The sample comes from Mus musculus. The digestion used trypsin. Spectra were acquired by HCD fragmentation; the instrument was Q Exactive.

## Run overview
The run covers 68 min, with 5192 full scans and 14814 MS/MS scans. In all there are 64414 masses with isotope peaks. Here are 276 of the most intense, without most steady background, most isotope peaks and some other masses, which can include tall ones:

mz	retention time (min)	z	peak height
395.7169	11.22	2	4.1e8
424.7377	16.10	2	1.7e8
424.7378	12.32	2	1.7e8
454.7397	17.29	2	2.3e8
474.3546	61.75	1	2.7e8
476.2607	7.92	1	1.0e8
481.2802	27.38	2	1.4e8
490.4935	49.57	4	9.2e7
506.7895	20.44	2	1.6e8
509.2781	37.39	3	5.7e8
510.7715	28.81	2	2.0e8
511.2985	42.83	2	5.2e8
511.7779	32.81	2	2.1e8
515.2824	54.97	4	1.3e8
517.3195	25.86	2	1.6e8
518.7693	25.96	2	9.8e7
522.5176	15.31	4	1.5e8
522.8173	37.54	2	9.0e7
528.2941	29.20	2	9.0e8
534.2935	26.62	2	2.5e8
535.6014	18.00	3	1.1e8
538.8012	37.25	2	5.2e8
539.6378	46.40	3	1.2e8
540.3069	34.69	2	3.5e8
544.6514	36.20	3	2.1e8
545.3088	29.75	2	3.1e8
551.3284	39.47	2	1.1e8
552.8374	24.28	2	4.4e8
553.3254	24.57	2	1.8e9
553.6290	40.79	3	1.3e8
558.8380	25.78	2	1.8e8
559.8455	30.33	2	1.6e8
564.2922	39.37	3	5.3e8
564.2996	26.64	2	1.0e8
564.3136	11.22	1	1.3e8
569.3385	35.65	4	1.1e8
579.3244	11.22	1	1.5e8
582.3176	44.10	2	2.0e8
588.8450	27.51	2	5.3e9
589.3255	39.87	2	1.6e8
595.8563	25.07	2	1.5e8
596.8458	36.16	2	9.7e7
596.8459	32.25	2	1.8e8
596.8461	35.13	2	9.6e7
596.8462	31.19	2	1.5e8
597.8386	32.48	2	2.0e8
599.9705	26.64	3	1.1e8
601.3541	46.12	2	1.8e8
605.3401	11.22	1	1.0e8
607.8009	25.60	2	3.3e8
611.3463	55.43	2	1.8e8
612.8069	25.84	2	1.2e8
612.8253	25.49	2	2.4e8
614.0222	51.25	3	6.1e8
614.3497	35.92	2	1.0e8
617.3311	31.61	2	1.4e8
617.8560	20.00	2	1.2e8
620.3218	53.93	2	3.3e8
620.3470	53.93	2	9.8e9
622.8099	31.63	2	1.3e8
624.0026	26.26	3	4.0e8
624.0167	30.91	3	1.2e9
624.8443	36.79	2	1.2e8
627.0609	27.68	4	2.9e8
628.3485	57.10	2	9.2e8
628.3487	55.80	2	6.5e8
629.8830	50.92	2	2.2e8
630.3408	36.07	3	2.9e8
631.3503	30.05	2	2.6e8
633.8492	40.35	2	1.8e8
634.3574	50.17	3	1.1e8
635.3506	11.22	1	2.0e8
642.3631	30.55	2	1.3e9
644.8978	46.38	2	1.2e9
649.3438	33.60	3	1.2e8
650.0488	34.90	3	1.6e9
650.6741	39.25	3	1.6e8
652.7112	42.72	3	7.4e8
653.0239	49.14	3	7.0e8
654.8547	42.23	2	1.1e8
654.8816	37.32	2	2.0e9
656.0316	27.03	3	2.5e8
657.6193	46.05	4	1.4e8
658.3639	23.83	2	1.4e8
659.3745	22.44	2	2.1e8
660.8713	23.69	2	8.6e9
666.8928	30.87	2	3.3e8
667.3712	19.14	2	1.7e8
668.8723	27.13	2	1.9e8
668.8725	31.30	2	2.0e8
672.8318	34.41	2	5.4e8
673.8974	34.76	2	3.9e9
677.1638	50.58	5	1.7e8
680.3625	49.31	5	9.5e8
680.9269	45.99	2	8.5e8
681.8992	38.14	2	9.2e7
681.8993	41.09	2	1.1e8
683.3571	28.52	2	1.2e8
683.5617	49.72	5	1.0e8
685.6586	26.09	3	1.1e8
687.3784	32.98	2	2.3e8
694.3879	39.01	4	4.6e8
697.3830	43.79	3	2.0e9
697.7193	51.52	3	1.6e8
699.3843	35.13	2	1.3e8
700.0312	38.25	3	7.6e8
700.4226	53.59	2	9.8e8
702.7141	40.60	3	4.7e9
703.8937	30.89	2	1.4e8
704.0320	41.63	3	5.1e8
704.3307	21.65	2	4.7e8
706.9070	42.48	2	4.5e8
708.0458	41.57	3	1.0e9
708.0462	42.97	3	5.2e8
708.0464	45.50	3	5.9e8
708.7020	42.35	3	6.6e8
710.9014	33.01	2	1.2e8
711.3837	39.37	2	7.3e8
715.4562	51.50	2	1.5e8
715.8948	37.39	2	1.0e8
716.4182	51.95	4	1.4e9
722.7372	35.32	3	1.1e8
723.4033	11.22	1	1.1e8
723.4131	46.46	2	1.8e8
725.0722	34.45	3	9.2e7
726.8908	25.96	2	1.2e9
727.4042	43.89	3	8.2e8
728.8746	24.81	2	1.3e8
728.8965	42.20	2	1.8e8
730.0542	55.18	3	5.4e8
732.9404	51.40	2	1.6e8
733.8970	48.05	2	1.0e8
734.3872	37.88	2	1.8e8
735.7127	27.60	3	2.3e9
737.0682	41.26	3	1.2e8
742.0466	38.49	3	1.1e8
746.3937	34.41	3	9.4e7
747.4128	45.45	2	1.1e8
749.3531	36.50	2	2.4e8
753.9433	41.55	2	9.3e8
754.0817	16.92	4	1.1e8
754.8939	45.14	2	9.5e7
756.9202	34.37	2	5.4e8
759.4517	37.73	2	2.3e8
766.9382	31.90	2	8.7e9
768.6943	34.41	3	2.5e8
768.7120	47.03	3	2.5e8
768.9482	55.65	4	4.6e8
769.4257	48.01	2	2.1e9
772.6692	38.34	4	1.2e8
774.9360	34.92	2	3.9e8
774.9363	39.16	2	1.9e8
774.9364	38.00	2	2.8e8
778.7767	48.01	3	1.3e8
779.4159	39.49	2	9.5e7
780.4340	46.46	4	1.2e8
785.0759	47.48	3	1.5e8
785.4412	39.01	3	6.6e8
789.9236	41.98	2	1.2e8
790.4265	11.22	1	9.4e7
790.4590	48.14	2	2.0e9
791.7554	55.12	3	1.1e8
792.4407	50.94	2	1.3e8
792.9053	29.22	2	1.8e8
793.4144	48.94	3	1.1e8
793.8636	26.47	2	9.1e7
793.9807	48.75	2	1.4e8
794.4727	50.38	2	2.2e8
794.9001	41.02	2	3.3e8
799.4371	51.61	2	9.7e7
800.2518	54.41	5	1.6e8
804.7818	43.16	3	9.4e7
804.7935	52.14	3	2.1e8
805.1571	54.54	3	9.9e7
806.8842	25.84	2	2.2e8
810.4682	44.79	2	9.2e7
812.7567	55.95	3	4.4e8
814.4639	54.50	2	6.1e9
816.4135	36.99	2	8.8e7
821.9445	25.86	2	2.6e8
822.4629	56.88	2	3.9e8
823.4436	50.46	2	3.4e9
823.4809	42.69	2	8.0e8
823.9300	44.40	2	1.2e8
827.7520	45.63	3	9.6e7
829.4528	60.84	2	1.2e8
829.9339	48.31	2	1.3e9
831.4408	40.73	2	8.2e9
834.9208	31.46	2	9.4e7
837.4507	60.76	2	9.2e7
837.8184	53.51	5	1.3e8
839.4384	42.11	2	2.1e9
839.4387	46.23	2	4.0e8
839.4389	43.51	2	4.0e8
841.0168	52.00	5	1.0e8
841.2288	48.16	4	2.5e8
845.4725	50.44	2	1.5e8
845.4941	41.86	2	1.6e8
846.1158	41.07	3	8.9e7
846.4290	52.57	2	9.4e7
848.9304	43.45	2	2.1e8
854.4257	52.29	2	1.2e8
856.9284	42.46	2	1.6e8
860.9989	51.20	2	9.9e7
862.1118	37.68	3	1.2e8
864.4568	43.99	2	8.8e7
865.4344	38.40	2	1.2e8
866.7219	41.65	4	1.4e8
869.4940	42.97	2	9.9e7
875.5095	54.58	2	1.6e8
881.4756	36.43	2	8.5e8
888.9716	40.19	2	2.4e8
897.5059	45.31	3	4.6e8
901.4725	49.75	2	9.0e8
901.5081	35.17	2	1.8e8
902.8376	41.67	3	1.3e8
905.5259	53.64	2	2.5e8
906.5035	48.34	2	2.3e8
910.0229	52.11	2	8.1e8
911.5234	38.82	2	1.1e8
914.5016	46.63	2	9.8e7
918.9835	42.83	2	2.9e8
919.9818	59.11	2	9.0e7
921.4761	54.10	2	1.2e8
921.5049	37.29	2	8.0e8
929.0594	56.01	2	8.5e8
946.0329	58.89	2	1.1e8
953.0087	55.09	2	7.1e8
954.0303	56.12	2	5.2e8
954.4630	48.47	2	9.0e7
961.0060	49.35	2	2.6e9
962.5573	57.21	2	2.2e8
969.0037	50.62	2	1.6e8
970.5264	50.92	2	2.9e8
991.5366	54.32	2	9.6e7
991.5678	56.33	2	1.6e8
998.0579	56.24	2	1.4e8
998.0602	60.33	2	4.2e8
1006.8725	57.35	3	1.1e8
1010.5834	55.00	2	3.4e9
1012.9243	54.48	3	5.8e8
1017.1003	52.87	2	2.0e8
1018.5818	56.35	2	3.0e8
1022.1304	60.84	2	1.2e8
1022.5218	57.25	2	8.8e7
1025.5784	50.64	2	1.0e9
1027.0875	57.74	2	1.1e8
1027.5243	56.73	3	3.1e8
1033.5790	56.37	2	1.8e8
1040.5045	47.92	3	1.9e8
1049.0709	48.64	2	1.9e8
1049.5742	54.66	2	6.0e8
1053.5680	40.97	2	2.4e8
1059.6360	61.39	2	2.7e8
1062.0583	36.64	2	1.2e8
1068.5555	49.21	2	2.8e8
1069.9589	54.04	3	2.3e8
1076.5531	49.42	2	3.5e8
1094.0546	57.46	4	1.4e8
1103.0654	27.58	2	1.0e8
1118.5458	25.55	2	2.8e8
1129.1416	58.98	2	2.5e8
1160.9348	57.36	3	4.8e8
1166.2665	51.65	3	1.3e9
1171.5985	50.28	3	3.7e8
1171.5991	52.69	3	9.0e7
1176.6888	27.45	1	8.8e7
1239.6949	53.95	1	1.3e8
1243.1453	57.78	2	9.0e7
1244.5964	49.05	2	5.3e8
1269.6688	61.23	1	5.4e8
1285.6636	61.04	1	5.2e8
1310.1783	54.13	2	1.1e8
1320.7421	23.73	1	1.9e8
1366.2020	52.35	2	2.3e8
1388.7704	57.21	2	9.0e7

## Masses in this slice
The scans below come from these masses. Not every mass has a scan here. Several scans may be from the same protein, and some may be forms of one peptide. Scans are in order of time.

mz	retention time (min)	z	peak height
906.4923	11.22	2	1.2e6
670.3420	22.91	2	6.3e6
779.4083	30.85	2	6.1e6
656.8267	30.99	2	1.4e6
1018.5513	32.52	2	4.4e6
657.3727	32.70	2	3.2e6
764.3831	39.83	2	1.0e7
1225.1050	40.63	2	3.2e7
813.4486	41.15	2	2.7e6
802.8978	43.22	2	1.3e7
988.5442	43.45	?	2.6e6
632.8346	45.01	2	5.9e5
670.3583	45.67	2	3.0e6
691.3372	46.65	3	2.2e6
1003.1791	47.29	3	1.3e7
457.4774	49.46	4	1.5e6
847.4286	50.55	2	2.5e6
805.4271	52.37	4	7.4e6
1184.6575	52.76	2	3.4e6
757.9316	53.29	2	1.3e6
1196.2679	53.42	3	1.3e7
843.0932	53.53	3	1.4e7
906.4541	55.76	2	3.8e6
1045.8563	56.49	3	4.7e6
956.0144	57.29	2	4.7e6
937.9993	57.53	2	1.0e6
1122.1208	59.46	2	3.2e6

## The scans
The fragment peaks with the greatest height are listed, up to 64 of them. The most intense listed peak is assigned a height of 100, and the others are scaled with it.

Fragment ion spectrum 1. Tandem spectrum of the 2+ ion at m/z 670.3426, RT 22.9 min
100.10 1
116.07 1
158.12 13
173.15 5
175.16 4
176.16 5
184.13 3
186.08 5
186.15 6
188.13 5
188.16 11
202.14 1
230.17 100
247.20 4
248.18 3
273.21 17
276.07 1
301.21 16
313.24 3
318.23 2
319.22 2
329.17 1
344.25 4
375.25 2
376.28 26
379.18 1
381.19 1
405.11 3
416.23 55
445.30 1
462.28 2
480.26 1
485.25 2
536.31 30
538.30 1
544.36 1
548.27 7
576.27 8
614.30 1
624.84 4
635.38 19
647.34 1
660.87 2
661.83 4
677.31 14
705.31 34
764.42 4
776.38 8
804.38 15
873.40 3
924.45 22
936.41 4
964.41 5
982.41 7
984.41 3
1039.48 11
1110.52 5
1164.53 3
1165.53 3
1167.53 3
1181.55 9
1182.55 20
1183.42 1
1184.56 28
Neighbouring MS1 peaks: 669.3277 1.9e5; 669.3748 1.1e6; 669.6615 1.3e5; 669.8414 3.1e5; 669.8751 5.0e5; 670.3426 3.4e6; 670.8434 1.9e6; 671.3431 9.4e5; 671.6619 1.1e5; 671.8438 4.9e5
Call: (tmt)-ADC(cam)EVC(cam)K(tmt) - 0.99
Source protein: Cerebral dopamine neurotrophic factor (Cdnf, Q8CC36)
Peak assignments: intact tag 230.17 | b_2 416.23 | b_4 705.31 | y_2 536.31 | y_1 376.28 | y_5 924.45 | y_3 635.38 | a_1 273.21 | b_1 301.21 | b_5 804.38 | a_4 677.31 | y_6 1039.48 | a_5 776.38 | b_3 576.27 | a_3 548.27 | b_6 964.41 | a_6 936.41 | p-17(2+) 661.83 | y_4 764.42 | int DC(cam)E 405.11 | int DC(cam) 276.07

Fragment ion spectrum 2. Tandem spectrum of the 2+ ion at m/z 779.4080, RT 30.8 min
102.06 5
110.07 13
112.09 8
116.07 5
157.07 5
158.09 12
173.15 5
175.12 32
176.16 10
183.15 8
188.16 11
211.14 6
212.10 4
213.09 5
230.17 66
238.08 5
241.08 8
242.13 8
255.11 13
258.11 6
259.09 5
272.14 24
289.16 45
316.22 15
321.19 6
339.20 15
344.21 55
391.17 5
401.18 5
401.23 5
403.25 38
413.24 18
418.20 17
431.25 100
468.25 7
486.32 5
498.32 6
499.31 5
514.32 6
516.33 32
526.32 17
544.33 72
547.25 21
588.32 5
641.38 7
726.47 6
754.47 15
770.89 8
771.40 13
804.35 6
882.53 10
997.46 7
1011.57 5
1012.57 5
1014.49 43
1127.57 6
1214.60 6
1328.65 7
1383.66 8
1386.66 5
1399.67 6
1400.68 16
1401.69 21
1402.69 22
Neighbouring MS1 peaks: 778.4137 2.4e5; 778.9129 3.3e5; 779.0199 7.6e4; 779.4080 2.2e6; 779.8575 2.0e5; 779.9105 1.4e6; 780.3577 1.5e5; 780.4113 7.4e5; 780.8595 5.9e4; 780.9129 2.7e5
Call: (tmt)-NSLPLQEEENR - 0.99
Source protein: Cell surface glycoprotein MUC18 (Mcam, Q8R2Y2)
Peak assignments: b_2 431.25 | b_3 544.33 | intact tag 230.17 | b_1 344.21 | y_2 289.16 | y_8 1014.49 | a_2 403.25 | y_1 175.12 | a_3 516.33 | y_2-17 272.14 | y_4 547.25 | b_2-18 413.24 | b_3-18 526.32 | y_3 418.20 | b_5 754.47 | int PLQ 339.20 | a_1 316.22 | p-17(2+) M+1 771.40 | y_1-17 158.09 | b_6 882.53 | int EE-18 241.08 | R-17 immonium 112.09 | p-17(2+) 770.89 | int LP-28 183.15 | int PLQE 468.25 | y_8-17 997.46 | b_4 641.38 | int LP 211.14 | a_5 726.47 | int QE 258.11 | y_6 804.35 | y_9 1127.57 | y_10 1214.60 | b_7 M+1 1012.57 | E immonium 102.06 | b_7 1011.57 | y_3-17 401.18 | int EE 259.09

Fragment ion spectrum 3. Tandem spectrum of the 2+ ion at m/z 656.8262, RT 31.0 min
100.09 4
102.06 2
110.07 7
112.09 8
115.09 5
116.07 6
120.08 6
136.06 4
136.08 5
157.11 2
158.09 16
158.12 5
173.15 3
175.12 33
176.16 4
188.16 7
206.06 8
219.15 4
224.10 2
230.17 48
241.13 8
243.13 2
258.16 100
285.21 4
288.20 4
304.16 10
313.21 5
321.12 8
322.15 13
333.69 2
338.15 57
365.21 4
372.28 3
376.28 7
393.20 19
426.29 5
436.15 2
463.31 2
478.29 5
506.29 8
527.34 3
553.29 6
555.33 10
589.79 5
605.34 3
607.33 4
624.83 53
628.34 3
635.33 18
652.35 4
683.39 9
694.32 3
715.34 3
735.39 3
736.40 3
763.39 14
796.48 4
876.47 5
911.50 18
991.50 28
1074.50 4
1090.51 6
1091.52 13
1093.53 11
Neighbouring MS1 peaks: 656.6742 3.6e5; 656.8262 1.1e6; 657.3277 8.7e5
Call: (tmt)-M(diox)LEQLDM(ox)R - 0.90
Source protein: ATP-dependent RNA helicase DDX39A (Ddx39a, Q8VDW0) (or a close relative)
Peak assignments: y_2-64 258.16 | p-64(2+) 624.83 | intact tag 230.17 | y_1 175.12 | b_6 991.50 | b_1 393.20 | b_3 635.33 | y_1-17 158.09 | b_4 763.39 | y_2 322.15 | b_2 506.29 | R-17 immonium 112.09 | a_2 478.29 | b_5 876.47 | a_3 607.33 | a_1 365.21 | a_4 735.39 | E immonium 102.06 | y_1-18 157.11

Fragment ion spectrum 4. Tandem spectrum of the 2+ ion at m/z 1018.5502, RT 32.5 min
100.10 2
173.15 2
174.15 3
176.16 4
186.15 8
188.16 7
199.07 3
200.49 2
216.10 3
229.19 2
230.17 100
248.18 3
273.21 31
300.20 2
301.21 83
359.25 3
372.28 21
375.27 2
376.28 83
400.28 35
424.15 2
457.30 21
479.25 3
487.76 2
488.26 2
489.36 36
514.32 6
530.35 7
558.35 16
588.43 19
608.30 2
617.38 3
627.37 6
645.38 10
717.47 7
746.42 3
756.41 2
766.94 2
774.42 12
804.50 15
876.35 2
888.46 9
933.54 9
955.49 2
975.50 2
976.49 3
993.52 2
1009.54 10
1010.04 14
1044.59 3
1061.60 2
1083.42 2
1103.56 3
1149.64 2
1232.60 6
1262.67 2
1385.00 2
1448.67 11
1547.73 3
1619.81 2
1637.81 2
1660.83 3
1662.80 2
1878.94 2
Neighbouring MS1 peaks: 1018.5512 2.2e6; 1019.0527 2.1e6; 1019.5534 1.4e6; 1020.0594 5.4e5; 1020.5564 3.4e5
Call: (tmt)-AVGTSENSQESEVIK(tmt) - 0.99
Source protein: Myomesin 2 (Myom2, Q14BI5)
Peak assignments: intact tag 230.17 | b_1 301.21 | y_1 376.28 | y_2 489.36 | b_2 400.28 | a_1 273.21 | a_2 372.28 | b_3 457.30 | y_3 588.43 | b_4 558.35 | y_5 804.50 | p-17(2+) 1010.04 | b_6 774.42 | b_12 1448.67 | p-18(2+) 1009.54 | b_5 645.38 | y_6 933.54 | b_7 888.46 | y_4 717.47 | a_4 530.35 | b_10 1232.60 | b_5-18 627.37 | y_7-17 1044.59 | b_13 1547.73 | a_6 746.42 | b_14 1660.83 | int SQ 216.10 | a_5 617.38 | b_9 1103.56 | y_1-17 359.25 | y_7 1061.60 | y_9 1262.67 | b_8 975.50 | b_6-18 756.41 | y_13-17 1619.81

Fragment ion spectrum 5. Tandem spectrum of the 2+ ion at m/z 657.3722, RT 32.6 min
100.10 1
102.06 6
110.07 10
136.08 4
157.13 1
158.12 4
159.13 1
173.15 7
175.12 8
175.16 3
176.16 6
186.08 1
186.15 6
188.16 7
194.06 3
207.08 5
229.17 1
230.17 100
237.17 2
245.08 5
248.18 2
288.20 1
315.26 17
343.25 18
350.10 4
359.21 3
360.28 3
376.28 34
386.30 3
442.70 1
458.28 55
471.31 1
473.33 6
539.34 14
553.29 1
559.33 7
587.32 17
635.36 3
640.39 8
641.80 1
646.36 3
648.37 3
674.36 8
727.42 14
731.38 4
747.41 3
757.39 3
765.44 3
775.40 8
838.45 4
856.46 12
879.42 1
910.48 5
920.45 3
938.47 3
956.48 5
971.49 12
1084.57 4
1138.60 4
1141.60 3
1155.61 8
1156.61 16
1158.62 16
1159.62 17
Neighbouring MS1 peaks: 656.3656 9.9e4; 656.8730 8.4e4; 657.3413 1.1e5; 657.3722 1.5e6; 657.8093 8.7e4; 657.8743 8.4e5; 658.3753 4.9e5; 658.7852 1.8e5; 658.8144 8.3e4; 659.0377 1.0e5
Call: (tmt)-LDESTYK(tmt) - 0.99
Source protein: FAST kinase domain-containing protein 2, mitochondrial (Fastkd2, Q922E6)
Peak assignments: intact tag 230.17 | b_2 458.28 | y_1 376.28 | b_1 343.25 | b_3 587.32 | a_1 315.26 | y_2 539.34 | y_4 727.42 | y_5 856.46 | y_6 971.49 | b_5 775.40 | b_4 674.36 | y_3 640.39 | a_3 559.33 | E immonium 102.06 | a_6 910.48 | int DE 245.08 | Y immonium 136.08 | y_5-18 838.45 | b_5-18 757.39 | p-18(2+) 648.37 | b_6-18 920.45 | b_6 938.47 | a_4 646.36 | a_5 747.41

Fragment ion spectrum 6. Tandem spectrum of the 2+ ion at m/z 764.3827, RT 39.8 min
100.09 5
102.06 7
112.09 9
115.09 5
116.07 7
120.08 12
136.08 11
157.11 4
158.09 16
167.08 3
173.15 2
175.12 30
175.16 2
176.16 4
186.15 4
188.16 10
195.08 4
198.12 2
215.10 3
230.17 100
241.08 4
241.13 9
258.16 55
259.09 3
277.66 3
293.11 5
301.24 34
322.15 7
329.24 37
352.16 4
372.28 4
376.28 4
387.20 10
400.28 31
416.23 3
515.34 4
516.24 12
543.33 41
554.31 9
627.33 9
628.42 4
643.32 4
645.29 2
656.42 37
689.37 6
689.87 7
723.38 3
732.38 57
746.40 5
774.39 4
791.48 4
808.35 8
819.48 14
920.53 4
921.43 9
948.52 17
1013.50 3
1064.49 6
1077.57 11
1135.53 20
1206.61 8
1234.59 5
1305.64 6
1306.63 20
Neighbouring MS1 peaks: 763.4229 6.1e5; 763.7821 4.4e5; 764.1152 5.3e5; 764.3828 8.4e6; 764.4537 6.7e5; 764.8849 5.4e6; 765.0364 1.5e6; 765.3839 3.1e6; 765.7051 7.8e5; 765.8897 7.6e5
Call: (tmt)-VAE(me)LYEEEM(ox)R - 0.90
Source protein: Desmin (Des, P31001)
Peak assignments: intact tag 230.17 | p-64(2+) 732.38 | y_2-64 258.16 | b_3 543.33 | b_1 329.24 | b_4 656.42 | a_1 301.24 | b_2 400.28 | y_1 175.12 | y_9-64 1135.53 | b_6 948.52 | y_1-17 158.09 | b_5 819.48 | y_4-64 516.24 | b_7 1077.57 | Y immonium 136.08 | y_3-64 387.20 | y_7-64 921.43 | R-17 immonium 112.09 | b_8 1206.61 | y_6-64 808.35 | E immonium 102.06 | y_2 322.15 | y_8-64 1064.49 | a_4 628.42 | a_3 515.34 | a_2 372.28 | y_1-18 157.11 | a_6 920.53 | a_5 791.48 | y_5-64 645.29

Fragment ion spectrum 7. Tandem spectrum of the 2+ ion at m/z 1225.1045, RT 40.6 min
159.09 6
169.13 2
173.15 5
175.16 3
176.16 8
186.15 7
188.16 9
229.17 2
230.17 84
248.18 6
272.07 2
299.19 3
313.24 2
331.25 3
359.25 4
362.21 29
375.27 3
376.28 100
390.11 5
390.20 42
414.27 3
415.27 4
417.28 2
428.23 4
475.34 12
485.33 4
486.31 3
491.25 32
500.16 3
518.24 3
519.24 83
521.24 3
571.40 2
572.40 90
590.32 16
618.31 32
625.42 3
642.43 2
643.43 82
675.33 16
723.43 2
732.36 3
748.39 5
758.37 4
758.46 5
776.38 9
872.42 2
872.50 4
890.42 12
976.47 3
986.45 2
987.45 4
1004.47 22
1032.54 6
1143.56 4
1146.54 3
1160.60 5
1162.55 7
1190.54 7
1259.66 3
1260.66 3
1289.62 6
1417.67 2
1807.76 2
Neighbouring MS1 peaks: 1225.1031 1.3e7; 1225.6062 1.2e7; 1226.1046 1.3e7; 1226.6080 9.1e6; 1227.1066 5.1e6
Call: (tmt)-C(cam)EVGTNNWVQC(cam)NDAPVK(tmt) - 0.99
Source protein: Myomesin 2 (Myom2, Q14BI5)
Peak assignments: y_1 376.28 | y_3 572.40 | intact tag 230.17 | b_2 519.24 | y_4 643.43 | b_1 390.20 | b_3 618.31 | a_2 491.25 | a_1 362.21 | b_7 1004.47 | a_3 590.32 | b_4 675.33 | b_6 890.42 | y_2 475.34 | b_5 776.38 | b_8 1190.54 | a_8 1162.55 | W immonium 159.09 | b_9 1289.62 | y_7 1032.54 | y_5 758.46 | a_5 748.39 | y_8 1160.60 | int C(cam)ND 390.11 | y_6 872.50 | b_5-18 758.37 | y_8-17 1143.56 | y_1-17 359.25 | y_4-18 625.42 | y_9 M+1 1260.66 | y_9 1259.66 | a_7 976.47 | b_7-18 986.45 | b_10 1417.67 | b_6-18 872.42

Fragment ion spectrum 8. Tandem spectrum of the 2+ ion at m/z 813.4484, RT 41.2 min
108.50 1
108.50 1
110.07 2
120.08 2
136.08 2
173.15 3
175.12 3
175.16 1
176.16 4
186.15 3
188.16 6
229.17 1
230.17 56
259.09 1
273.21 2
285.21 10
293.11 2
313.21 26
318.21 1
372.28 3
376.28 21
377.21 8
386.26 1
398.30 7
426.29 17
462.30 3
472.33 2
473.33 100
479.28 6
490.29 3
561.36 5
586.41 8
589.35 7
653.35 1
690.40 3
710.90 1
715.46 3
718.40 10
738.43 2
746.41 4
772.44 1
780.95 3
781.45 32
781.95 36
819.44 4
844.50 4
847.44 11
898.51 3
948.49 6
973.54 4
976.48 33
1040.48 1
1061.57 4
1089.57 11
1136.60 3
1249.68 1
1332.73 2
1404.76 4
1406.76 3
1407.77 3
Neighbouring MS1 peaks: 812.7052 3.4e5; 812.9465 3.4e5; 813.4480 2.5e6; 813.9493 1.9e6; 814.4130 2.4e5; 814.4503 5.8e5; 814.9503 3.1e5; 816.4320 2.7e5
Call: (tmt)-M(ox)LYEEEIPK(tmt) - 0.99
Source protein: Protein phosphatase 1 regulatory subunit 12B (Ppp1r12b, Q8BG95)
Peak assignments: y_2 473.33 | intact tag 230.17 | p-64(2+) M+1 781.95 | b_6-64 976.48 | p-64(2+) 781.45 | y_1 376.28 | b_2-64 426.29 | b_7-64 1089.57 | b_5-64 847.44 | b_4-64 718.40 | b_1 377.21 | y_3 586.41 | b_3-64 589.35 | y_5 844.50 | y_6 973.54 | y_4 715.46 | b_2 490.29 | y_7 1136.60 | a_2 462.30 | Y immonium 136.08 | b_6 1040.48 | b_3 653.35 | y_8 1249.68

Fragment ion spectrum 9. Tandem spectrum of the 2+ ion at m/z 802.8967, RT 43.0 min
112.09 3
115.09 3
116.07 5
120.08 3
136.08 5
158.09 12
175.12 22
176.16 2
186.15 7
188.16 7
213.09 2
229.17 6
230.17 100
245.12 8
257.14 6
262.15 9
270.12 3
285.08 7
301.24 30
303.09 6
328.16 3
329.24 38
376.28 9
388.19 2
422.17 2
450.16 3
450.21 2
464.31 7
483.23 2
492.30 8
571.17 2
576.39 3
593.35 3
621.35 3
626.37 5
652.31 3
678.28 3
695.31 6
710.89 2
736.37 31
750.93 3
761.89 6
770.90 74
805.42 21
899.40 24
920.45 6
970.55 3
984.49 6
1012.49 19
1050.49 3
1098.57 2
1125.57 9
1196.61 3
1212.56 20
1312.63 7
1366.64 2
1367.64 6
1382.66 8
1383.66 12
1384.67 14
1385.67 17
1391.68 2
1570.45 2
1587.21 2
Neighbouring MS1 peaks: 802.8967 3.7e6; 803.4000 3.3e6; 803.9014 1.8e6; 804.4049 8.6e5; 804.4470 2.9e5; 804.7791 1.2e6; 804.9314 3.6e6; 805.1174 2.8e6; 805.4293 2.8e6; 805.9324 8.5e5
Call: (tmt)-VYEDM(diox)ILAM(ox)SR - 0.90
Source protein: Myomesin 2 (Myom2, Q14BI5)
Peak assignments: intact tag 230.17 | p-64(2+) 770.90 | b_1 329.24 | b_4 736.37 | a_1 301.24 | b_5 899.40 | y_1 175.12 | y_7-64 805.42 | y_10-64 1212.56 | b_6 1012.49 | y_1-17 158.09 | y_2 262.15 | b_7 1125.57 | b_2 492.30 | y_2-17 245.12 | a_2 464.31 | y_8-64 920.45 | a_6 984.49 | Y immonium 136.08 | R-17 immonium 112.09 | a_3 593.35 | b_8 1196.61 | b_3 621.35

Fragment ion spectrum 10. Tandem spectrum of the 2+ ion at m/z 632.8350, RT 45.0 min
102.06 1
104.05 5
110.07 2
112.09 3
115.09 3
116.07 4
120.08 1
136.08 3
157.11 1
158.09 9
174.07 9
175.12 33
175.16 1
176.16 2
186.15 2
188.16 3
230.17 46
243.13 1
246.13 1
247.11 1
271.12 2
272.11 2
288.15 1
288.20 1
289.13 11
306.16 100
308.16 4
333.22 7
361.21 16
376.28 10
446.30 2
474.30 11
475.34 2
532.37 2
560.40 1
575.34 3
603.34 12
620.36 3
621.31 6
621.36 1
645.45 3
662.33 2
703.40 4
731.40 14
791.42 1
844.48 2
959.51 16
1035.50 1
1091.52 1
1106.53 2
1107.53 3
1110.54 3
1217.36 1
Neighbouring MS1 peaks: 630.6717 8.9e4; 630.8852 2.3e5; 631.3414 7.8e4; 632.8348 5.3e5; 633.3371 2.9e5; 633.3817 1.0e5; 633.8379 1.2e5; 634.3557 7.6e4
Call: (tmt)-MLEQLDMR - 0.99
Source protein: ATP-dependent RNA helicase DDX39A (Ddx39a, Q8VDW0) (or a close relative)
Peak assignments: y_2 306.16 | intact tag 230.17 | y_1 175.12 | b_1 361.21 | b_6 959.51 | b_4 731.40 | b_3 603.34 | y_2-17 289.13 | b_2 474.30 | y_1-17 158.09 | a_1 333.22 | M immonium 104.05 | a_4 703.40 | R-17 immonium 112.09 | a_3 575.34 | a_2 446.30 | y_5 662.33 | b_5 844.48 | y_2-18 288.15 | int LE 243.13 | y_1-18 157.11 | E immonium 102.06

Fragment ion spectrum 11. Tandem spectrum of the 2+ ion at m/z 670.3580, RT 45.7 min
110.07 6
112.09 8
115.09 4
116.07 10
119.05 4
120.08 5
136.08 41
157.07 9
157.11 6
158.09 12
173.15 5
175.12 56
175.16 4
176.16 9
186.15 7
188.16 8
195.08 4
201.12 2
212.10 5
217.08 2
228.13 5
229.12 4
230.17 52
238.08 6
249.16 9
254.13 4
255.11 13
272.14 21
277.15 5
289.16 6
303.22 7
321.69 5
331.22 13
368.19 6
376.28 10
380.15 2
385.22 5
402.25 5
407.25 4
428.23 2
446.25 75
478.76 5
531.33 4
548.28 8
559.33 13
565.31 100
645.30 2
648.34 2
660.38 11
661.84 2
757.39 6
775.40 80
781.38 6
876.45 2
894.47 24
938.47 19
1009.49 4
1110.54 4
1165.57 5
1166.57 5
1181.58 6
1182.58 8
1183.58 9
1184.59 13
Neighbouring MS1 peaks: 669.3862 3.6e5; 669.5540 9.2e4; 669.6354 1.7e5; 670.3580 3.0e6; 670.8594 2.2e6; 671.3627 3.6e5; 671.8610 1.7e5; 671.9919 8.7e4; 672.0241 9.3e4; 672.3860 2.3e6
Call: (tmt)-TDLTDYLNR - 0.99
Source protein: Cytochrome b-c1 complex subunit 1, mitochondrial (Uqcrc1, Q9CZ13)
Peak assignments: y_4 565.31 | b_5 775.40 | b_2 446.25 | y_1 175.12 | intact tag 230.17 | Y immonium 136.08 | y_7 894.47 | y_2-17 272.14 | b_6 938.47 | b_3 559.33 | b_1 331.22 | y_1-17 158.09 | b_4 660.38 | int YL-28 249.16 | R-17 immonium 112.09 | y_4-17 548.28 | a_1 303.22 | y_2 289.16 | b_5-18 757.39 | y_6 781.38 | y_1-18 157.11 | int YL 277.15 | y_3-17 385.22 | int LN 228.13 | y_3 402.25 | y_8 1009.49 | a_3 531.33 | int DL 229.12 | y_7-18 876.45 | p-17(2+) 661.84 | b_2-18 428.23 | int DL-28 201.12 | int TDY 380.15 | int TD 217.08

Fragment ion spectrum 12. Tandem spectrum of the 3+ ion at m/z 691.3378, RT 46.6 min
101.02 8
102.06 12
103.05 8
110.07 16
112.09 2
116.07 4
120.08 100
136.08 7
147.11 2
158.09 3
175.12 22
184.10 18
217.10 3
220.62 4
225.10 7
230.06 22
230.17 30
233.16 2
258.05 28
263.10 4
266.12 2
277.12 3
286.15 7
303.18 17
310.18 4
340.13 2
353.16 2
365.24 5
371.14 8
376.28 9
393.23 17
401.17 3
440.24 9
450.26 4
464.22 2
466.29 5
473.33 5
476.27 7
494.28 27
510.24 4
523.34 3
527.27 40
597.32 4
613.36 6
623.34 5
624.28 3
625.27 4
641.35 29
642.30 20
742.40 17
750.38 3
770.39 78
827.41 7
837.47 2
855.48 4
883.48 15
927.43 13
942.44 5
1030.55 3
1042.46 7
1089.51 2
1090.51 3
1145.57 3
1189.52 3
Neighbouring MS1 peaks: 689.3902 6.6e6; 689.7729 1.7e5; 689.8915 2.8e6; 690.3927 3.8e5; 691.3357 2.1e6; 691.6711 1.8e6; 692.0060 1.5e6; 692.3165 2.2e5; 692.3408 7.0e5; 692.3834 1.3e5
Call: (tmt)-YTFEIFDGK(succ)DSHQR - 0.90
Source protein: Myomesin 2 (Myom2, Q14BI5)
Peak assignments: F immonium 120.08 | b_4 770.39 | y_4 527.27 | intact tag 230.17 | b_3 641.35 | b_2 494.28 | y_1 175.12 | y_5 642.30 | y_2 303.18 | a_4 742.40 | b_1 393.23 | H immonium 110.07 | b_5 883.48 | y_7 927.43 | E immonium 102.06 | y_3 440.24 | y_8 1042.46 | y_2-17 286.15 | int SH 225.10 | b_2-18 476.27 | Y immonium 136.08 | a_3 613.36 | b_3-18 623.34 | a_1 365.24 | a_2 466.29 | y_4-17 510.24 | y_3(2+) 220.62 | int FD 263.10 | a_5 855.48 | y_5-17 625.27 | y_5-18 624.28 | int FE 277.12 | y_9 1189.52 | int DGK(succ) 401.17 | b_7 1145.57 | y_1-17 158.09 | b_6 1030.55 | R-17 immonium 112.09 | int DSH 340.13 | y_7(2+) 464.22 | int HQ 266.12 | int SHQ 353.16

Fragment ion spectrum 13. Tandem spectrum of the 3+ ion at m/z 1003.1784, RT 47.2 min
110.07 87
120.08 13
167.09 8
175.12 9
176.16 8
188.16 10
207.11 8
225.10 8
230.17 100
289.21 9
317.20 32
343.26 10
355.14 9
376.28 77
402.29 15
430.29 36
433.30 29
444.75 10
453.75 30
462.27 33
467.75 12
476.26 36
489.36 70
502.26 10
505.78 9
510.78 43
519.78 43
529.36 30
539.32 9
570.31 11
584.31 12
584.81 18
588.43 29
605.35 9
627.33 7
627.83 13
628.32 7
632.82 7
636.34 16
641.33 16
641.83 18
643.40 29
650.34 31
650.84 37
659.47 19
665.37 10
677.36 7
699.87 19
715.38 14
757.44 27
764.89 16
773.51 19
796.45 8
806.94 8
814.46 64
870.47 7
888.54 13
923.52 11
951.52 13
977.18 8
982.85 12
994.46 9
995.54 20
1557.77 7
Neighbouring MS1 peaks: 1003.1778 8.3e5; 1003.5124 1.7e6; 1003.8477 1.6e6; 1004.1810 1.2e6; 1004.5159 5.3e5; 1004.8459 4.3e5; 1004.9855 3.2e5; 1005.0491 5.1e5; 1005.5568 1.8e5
Call: (tmt)-SIVNNGHSFNVEFDDSQDNAVLK(tmt) - 0.99
Source protein: Carbonic anhydrase 2 (Ca2, P00920)
Peak assignments: intact tag 230.17 | H immonium 110.07 | y_1 376.28 | y_2 489.36 | b_6 814.46 | b_8(2+) 519.78 | b_8-18(2+) 510.78 | b_10(2+) M+1 650.84 | b_2 430.29 | b_7(2+) 476.26 | b_1 317.20 | b_10(2+) 650.34 | b_3 529.36 | y_3 588.43 | b_4 643.40 | b_5 757.44 | b_11(2+) 699.87 | y_4 659.47 | y_5 773.51 | b_10-17(2+) 641.83 | b_10-18(2+) 641.33 | a_2 402.29 | b_7 951.52 | y_6 888.54 | F immonium 120.08 | b_7-17(2+) 467.75 | b_9-18(2+) 584.31 | a_7 923.52 | a_1 289.21 | b_6-18 796.45 | int HS 225.10

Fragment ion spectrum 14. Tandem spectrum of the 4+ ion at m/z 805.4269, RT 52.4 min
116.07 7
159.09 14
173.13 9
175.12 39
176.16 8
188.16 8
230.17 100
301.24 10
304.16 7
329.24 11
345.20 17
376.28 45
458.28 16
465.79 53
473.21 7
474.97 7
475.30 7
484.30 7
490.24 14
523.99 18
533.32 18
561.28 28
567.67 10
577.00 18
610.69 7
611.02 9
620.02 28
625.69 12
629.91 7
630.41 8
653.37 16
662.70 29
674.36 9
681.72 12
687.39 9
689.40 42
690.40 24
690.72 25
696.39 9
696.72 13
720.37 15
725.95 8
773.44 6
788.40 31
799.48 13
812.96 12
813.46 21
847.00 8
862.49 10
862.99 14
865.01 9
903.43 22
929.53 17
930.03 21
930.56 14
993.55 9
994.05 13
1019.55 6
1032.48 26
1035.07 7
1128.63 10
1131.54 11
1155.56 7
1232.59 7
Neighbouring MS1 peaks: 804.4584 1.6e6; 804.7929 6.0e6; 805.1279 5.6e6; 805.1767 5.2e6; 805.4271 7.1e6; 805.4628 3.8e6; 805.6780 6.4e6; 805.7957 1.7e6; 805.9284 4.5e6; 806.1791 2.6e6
Call: (tmt)-DK(tmt)LDK(tmt)YFMEQTVEDNLAWER at M+1 - 0.98
Source protein: Myomesin 2 (Myom2, Q14BI5)
Peak assignments: intact tag 230.17 | b_4(2+) 465.79 | y_1 175.12 | y_6 788.40 | b_10(3+) 662.70 | b_9(3+) 620.02 | y_4 561.28 | y_8 1032.48 | y_7 903.43 | b_9(2+) M+1 930.03 | b_8(3+) 577.00 | b_7(3+) 533.32 | b_1 345.20 | b_9(2+) 929.53 | y_3 490.24 | W immonium 159.09 | b_4 930.56 | b_11(3+) M+1 696.72 | b_7(2+) 799.48 | b_10(2+) M+1 994.05 | y_9 1131.54 | b_8(2+) 865.01 | y_5 674.36 | b_10(2+) 993.55 | b_11(3+) 696.39 | b_6(2+) 725.95 | b_6(3+) 484.30 | b_11-18(2+) 1035.07 | y_2 304.16 | y_3-17 473.21 | y_10 1232.59

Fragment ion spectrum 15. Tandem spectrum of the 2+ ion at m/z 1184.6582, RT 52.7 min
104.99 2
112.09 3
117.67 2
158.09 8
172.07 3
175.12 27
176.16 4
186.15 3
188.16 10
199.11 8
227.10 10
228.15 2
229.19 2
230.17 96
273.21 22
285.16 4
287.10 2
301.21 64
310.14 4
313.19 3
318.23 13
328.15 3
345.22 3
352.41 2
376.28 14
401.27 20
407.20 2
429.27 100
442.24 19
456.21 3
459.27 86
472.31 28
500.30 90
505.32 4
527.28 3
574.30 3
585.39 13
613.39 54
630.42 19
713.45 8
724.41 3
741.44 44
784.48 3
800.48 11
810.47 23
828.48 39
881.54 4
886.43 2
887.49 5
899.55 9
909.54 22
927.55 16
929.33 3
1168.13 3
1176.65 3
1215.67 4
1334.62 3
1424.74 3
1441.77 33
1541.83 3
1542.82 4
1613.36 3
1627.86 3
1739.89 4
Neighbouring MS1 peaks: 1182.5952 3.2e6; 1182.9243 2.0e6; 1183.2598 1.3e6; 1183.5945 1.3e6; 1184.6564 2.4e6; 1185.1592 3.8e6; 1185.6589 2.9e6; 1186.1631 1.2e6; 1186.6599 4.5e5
Call: (tmt)-AQALQSVPETQVSILDNGLR - 0.99
Source protein: Cytochrome b-c1 complex subunit 1, mitochondrial (Uqcrc1, Q9CZ13)
Peak assignments: b_2 429.27 | intact tag 230.17 | b_3 500.30 | y_4 459.27 | b_1 301.21 | b_4 613.39 | b_5 741.44 | b_6 828.48 | y_13 1441.77 | a_3 472.31 | y_1 175.12 | b_6-18 810.47 | b_7-18 909.54 | a_1 273.21 | a_2 401.27 | y_4-17 442.24 | b_7 927.55 | a_4 585.39 | a_6 800.48 | int PE 227.10 | a_7 899.55 | y_1-17 158.09 | a_5 713.45 | int PE-28 199.11 | y_8 887.49 | int NGL 285.16 | int PET-18 310.14 | y_11 1215.67 | y_15 1627.86 | int PET 328.15 | int QAL 313.19 | y_13-17 1424.74 | y_3 345.22 | int PETQ 456.21 | y_5 574.30 | R-17 immonium 112.09 | int NG 172.07 | int DNG 287.10

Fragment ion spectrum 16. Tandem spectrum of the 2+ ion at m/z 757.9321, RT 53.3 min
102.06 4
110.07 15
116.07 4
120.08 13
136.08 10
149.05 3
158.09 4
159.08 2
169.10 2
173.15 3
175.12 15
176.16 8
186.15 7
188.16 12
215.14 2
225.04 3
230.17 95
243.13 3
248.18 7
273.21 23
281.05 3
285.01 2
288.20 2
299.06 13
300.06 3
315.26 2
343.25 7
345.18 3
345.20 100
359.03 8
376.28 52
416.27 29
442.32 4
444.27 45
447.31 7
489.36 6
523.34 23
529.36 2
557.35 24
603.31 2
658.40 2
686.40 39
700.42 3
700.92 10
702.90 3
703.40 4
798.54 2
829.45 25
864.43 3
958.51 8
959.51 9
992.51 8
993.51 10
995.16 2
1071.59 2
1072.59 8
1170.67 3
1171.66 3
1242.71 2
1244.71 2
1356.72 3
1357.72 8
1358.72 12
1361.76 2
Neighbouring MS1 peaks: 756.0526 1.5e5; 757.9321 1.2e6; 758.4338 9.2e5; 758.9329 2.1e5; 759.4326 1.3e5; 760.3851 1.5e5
Call: (tmt)-DVIE(me)EYFK(tmt) - 0.85; none of these - 0.15
Source protein: Small ribosomal subunit protein eS12 (Rps12, P63323)
Peak assignments: b_1 345.20 | intact tag 230.17 | y_1 376.28 | b_2 444.27 | a_2 416.27 | b_5 829.45 | b_3 557.35 | y_2 523.34 | F immonium 120.08 | Y immonium 136.08 | b_6 M+1 993.51 | y_5 M+1 959.51 | b_6 992.51 | y_5 958.51 | E immonium 102.06 | y_7 1170.67 | y_6 1071.59 | a_3 529.36

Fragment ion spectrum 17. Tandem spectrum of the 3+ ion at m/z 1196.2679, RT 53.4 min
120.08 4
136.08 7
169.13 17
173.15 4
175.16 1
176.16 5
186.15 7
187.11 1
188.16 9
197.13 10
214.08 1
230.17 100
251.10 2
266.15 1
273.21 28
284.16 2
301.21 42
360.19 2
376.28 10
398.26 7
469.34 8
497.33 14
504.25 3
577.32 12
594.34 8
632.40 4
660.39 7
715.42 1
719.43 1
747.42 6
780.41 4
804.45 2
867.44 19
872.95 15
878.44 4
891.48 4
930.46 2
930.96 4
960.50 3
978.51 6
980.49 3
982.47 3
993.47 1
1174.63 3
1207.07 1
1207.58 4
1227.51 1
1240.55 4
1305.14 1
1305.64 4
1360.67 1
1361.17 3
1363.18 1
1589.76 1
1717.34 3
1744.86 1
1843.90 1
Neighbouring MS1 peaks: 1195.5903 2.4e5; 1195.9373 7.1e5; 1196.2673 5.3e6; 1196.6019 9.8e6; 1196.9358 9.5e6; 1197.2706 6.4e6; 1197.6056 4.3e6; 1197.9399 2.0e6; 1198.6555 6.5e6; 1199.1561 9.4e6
Call: (tmt)-APVYSGSSPVSGYFVDFK(tmt)EEDSGEW(diox)K(tmt) - 0.90
Source protein: Myomesin 2 (Myom2, Q14BI5)
Peak assignments: intact tag 230.17 | b_1 301.21 | a_1 273.21 | y_5 867.44 | int PV-28 169.13 | y_10(2+) 872.95 | b_3 497.33 | y_2-17 577.32 | int PV 197.13 | y_1 376.28 | y_2 594.34 | a_3 469.34 | Y immonium 136.08 | b_2 398.26 | b_4 660.39 | b_8 978.51 | b_5 747.42 | y_4 780.41 | a_4 632.40 | b_7 891.48 | y_8 1240.55 | y_18(2+) M+1 1305.64 | F immonium 120.08 | b_8-18 960.50 | b_10 1174.63 | y_6 982.47 | b_21(2+) M+1 1361.17 | int PVYSG 504.25 | int PVY 360.19 | int SPV 284.16 | b_6 804.45 | int YS 251.10 | y_11(2+) 930.46 | a_5 719.43 | b_21(2+) 1360.67 | y_18(2+) 1305.14 | y_16(2+) 1207.07 | int SPV-18 266.15 | int VS 187.11

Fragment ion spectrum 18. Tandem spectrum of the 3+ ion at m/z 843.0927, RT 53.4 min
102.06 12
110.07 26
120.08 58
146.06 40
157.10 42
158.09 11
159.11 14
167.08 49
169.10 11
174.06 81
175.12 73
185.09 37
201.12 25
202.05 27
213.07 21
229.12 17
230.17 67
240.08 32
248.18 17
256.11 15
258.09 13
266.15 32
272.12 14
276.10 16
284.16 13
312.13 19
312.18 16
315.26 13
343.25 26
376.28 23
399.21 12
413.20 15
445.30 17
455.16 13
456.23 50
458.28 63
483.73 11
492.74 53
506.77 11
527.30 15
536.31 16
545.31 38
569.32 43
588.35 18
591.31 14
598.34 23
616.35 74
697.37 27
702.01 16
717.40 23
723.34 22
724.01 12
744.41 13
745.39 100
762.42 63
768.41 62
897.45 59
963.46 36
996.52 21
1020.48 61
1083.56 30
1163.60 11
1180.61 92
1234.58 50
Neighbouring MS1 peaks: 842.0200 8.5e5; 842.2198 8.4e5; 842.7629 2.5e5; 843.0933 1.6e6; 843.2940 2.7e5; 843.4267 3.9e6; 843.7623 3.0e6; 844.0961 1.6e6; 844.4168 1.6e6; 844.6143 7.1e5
Call: (tmt)-IDSAEW(diox)GVDLPSVEAQLGSHR - 0.90
Source protein: Plectin (Plec, Q9QXS1)
Peak assignments: b_5 745.39 | y_11 1180.61 | b_4 616.35 | y_1 175.12 | intact tag 230.17 | b_2 458.28 | y_7 768.41 | b_7 1020.48 | y_8 897.45 | b_9 1234.58 | y_4 456.23 | int PS-18 167.08 | y_5 569.32 | int GV 157.10 | b_3 545.31 | int PS 185.09 | b_6 963.46 | int PSV-18 266.15 | y_10 1083.56 | y_6 697.37 | H immonium 110.07 | b_1 343.25 | int DL-28 201.12 | a_5 717.40 | b_4-18 598.34 | y_9 996.52 | a_4 588.35 | int DL 229.12 | y_2 312.18 | int W(diox)G 276.10 | b_3-18 527.30 | int DLPS 413.20 | int GVD 272.12 | a_1 315.26 | int PSV 284.16 | E immonium 102.06 | y_3 399.21 | y_1-17 158.09

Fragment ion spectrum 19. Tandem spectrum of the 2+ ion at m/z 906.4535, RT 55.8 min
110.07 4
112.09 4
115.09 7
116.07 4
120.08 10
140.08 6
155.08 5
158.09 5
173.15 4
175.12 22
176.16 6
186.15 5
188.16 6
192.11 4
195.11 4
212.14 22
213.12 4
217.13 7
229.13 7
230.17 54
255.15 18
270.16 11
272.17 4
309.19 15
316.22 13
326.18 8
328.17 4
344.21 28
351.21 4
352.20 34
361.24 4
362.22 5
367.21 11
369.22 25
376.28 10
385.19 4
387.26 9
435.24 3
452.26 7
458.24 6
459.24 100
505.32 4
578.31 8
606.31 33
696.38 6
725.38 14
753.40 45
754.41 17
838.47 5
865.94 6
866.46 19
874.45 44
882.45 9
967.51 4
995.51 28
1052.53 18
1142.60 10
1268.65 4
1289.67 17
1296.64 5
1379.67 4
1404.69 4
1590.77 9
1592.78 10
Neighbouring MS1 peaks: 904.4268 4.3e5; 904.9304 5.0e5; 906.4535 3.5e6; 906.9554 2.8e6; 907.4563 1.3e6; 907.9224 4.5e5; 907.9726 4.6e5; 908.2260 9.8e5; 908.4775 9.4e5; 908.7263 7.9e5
Call: (tmt)-NDFFLEGPFM(ox)PPR - 0.99
Source protein: Eukaryotic translation initiation factor 4 gamma 2 (Eif4g2, G3XA17)
Peak assignments: b_2 459.24 | intact tag 230.17 | p-64(2+) 874.45 | y_3-17 352.20 | b_3 606.31 | b_1 344.21 | b_6 995.51 | y_3 369.22 | y_1 175.12 | b_5 866.46 | y_2-17 255.15 | b_7 1052.53 | y_11-64 1289.67 | a_1 316.22 | y_10-64 1142.60 | F immonium 120.08 | y_8-64 882.45 | a_3 578.31 | y_4-64 452.26 | y_6-64 696.38 | a_5 838.47 | y_1-17 158.09 | b_9 1296.64 | int GP 155.08 | y_2 272.17 | y_12-64 1404.69 | a_9 1268.65 | R-17 immonium 112.09 | y_3-18 351.21 | a_6 967.51 | int PP 195.11

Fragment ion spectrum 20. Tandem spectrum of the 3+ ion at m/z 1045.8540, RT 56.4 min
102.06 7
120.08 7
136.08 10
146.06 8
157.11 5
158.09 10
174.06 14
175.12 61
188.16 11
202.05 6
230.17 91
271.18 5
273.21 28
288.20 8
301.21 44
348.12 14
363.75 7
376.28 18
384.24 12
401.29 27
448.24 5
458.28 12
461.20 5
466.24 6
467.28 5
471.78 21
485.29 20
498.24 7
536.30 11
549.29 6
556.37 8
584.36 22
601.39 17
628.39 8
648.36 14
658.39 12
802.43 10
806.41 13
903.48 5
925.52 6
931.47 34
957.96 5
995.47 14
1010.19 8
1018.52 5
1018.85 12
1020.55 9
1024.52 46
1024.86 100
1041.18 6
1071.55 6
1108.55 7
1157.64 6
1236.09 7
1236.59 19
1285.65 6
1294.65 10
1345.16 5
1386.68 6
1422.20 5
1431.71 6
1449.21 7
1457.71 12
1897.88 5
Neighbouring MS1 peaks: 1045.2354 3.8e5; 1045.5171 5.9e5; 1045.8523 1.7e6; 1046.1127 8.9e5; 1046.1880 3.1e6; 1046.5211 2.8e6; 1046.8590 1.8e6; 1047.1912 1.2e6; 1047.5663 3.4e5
Call: (tmt)-AM(ox)TVW(diox)ELISSEYFTEEQRQELLR - 0.90
Source protein: Plectin (Plec, Q9QXS1)
Peak assignments: p-64(3+) M+1 1024.86 | intact tag 230.17 | y_1 175.12 | p-64(3+) 1024.52 | b_1 301.21 | b_6-64 931.47 | a_1 273.21 | y_3 401.29 | b_4-64 584.36 | y_7(2+) 471.78 | b_3-64 485.29 | y_19-17(2+) M+1 1236.59 | b_4 648.36 | b_6 995.47 | y_12(2+) 806.41 | y_5 658.39 | b_2-64 384.24 | y_8(2+) 536.30 | Y immonium 136.08 | b_5-64 802.43 | y_1-17 158.09 | y_2 288.20 | F immonium 120.08 | y_19-17(2+) 1236.09 | E immonium 102.06 | b_7 1108.55 | b_8-64 1157.64 | y_7-17 925.52 | b_3 549.29 | int W(diox)EL 461.20 | b_2 448.24 | y_2-17 271.18 | y_15(2+) 957.96 | y_1-18 157.11

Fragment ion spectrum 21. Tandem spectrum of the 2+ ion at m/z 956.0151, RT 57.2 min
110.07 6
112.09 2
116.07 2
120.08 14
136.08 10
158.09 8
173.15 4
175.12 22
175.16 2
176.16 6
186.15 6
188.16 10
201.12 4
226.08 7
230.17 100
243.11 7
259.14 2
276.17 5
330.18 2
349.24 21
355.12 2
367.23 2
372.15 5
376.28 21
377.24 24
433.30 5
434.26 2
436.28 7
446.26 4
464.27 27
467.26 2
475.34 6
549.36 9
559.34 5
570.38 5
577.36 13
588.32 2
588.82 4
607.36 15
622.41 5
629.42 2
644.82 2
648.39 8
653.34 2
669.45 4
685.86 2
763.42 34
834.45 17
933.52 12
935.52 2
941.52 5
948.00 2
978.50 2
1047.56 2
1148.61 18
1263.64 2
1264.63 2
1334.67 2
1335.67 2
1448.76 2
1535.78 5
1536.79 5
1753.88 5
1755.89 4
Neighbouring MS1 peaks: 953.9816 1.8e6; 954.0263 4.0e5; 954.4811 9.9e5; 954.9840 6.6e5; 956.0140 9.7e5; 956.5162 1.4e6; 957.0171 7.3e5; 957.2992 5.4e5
Call: (tmt)-FSLADAVNQEFLATR - 0.99
Source protein: Desmin (Des, P31001)
Peak assignments: intact tag 230.17 | b_5 763.42 | b_2 464.27 | b_1 377.24 | y_1 175.12 | a_1 349.24 | y_10 1148.61 | b_6 834.45 | y_5 607.36 | F immonium 120.08 | b_3 577.36 | b_7 933.52 | a_3 549.36 | b_4 648.39 | y_1-17 158.09 | int NQ 243.11 | a_2 436.28 | b_3-18 559.34 | y_2 276.17 | int NQE 372.15 | int SL 201.12 | b_2-18 446.26 | R-17 immonium 112.09 | y_11 M+1 1264.63 | y_12 M+1 1335.67 | y_12 1334.67 | y_8 978.50 | y_11 1263.64 | b_8 1047.56 | y_3-17 330.18 | y_2-17 259.14

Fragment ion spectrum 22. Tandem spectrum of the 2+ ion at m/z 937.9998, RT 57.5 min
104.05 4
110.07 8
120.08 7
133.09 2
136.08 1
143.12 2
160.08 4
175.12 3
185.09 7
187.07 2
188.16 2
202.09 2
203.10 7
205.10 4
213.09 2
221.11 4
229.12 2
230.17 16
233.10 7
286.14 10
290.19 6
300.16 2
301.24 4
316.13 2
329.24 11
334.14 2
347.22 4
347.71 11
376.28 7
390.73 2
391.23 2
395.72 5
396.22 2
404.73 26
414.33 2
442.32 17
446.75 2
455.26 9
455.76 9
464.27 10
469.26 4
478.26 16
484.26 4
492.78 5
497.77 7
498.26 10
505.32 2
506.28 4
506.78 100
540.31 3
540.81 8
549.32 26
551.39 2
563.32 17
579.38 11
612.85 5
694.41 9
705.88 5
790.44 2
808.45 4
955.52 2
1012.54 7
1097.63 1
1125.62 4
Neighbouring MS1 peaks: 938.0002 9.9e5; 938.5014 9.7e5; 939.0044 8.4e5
Call: (tmt)-VIHDNFGIVEGLMTT - 0.99
Source protein: Glyceraldehyde-3-phosphate dehydrogenase (Gapdh, P16858)
Peak assignments: b_7(2+) 506.78 | b_8(2+) 563.32 | b_2 442.32 | intact tag 230.17 | b_1 329.24 | b_3 579.38 | b_7-17(2+) 498.26 | int VEG 286.14 | b_4 694.41 | H immonium 110.07 | b_7 1012.54 | F immonium 120.08 | y_2-18 203.10 | int MT 233.10 | b_7-18(2+) 497.77 | b_11(2+) 705.88 | b_9(2+) 612.85 | M immonium 104.05 | b_8 1125.62 | int MT-28 205.10 | y_2 221.11 | a_1 301.24 | b_5 808.45 | a_2 414.33 | int EG 187.07 | int VE 229.12 | int EGL 300.16 | b_5-18 790.44 | a_3 551.39 | b_6 955.52 | y_3-18 334.14 | a_8 1097.63

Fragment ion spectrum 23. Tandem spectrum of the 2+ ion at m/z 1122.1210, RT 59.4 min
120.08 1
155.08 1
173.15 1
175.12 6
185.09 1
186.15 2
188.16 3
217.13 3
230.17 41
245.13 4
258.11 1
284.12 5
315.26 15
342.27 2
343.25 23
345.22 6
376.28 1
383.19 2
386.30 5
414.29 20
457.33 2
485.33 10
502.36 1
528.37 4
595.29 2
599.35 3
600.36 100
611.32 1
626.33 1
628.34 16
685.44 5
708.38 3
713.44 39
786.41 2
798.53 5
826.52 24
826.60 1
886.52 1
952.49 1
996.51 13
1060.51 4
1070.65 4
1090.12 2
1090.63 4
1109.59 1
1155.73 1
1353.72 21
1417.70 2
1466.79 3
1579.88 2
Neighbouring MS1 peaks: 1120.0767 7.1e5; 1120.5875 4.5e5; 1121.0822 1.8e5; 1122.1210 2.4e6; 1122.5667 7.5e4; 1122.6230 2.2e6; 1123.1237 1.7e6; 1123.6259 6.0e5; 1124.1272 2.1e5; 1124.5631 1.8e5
Call: (tmt)-LAADLLPFIPSM(ox)TPGEVAR - 0.99
Source protein: FAST kinase domain-containing protein 4 (Tbrg4, Q91YM4)
Peak assignments: b_4 600.36 | intact tag 230.17 | b_5 713.44 | b_6 826.52 | b_1 343.25 | y_13-64 1353.72 | b_2 414.29 | y_6 628.34 | a_1 315.26 | y_10-64 996.51 | b_3 485.33 | y_1 175.12 | y_3 345.22 | a_5 685.44 | a_6 798.53 | a_2 386.30 | int PGE 284.12 | b_8 1070.65 | int PF 245.13 | y_10 1060.51 | int PF-28 217.13 | y_15-64 1579.88 | p-64(2+) 1090.12 | int PGEV 383.19 | a_3 457.33 | y_13 1417.70 | y_6-17 611.32 | int PS 185.09 | y_11-64 1109.59 | int AAD 258.11 | F immonium 120.08 | int PG 155.08

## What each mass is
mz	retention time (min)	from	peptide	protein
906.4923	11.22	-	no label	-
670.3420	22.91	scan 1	(tmt)-ADC(cam)EVC(cam)K(tmt)	Cdnf
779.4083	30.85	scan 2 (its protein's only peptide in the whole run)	(tmt)-NSLPLQEEENR	Mcam (rests on one peptide)
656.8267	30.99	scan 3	(tmt)-M(diox)LEQLDM(ox)R	Ddx39a (or a close relative)
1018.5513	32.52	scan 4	(tmt)-AVGTSENSQESEVIK(tmt)	Myom2
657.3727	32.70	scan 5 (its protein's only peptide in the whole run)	(tmt)-LDESTYK(tmt)	Fastkd2 (rests on one peptide)
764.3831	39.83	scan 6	(tmt)-VAE(me)LYEEEM(ox)R	Des
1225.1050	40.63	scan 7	(tmt)-C(cam)EVGTNNWVQC(cam)NDAPVK(tmt)	Myom2
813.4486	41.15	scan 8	(tmt)-M(ox)LYEEEIPK(tmt)	Ppp1r12b
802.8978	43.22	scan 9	(tmt)-VYEDM(diox)ILAM(ox)SR	Myom2
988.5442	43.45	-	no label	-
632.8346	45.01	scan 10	(tmt)-MLEQLDMR	Ddx39a (or a close relative)
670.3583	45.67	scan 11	(tmt)-TDLTDYLNR	Uqcrc1
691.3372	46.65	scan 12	(tmt)-YTFEIFDGK(succ)DSHQR	Myom2
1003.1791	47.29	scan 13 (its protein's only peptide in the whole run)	(tmt)-SIVNNGHSFNVEFDDSQDNAVLK(tmt)	Ca2 (rests on one peptide)
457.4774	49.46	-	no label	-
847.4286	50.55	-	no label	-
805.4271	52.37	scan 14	(tmt)-DK(tmt)LDK(tmt)YFMEQTVEDNLAWER at M+1	Myom2
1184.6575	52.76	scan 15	(tmt)-AQALQSVPETQVSILDNGLR	Uqcrc1
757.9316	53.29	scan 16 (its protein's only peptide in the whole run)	(tmt)-DVIE(me)EYFK(tmt)	Rps12 (rests on one peptide)
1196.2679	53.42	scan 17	(tmt)-APVYSGSSPVSGYFVDFK(tmt)EEDSGEW(diox)K(tmt)	Myom2
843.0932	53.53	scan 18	(tmt)-IDSAEW(diox)GVDLPSVEAQLGSHR	Plec
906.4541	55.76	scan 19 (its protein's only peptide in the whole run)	(tmt)-NDFFLEGPFM(ox)PPR	Eif4g2 (rests on one peptide)
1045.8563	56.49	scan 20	(tmt)-AM(ox)TVW(diox)ELISSEYFTEEQRQELLR	Plec
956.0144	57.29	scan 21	(tmt)-FSLADAVNQEFLATR	Des
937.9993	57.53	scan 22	(tmt)-VIHDNFGIVEGLMTT	Gapdh
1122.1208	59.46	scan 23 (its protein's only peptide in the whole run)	(tmt)-LAADLLPFIPSM(ox)TPGEVAR	Tbrg4 (rests on one peptide)

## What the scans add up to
- Scans 4, 7, 9, 12, 14 and 17: 6 peptides of Myomesin 2 (Myom2, Q14BI5). These scans cover residues 124-143, 422-438, 689-703, 835-860, 1219-1229 and 1301-1314 of its 1463 residues.
- Scans 6 and 21: 2 peptides of Desmin (Des, P31001). These scans cover residues 90-104 and 150-159 of its 469 residues.
- Scans 11 and 15: 2 peptides of Cytochrome b-c1 complex subunit 1, mitochondrial (Uqcrc1, Q9CZ13). These scans cover residues 39-58 and 214-222 of its 480 residues.
- Scans 18 and 20: 2 peptides of Plectin (Plec, Q9QXS1). These scans cover residues 684-704 and 3394-3416 of its 4691 residues.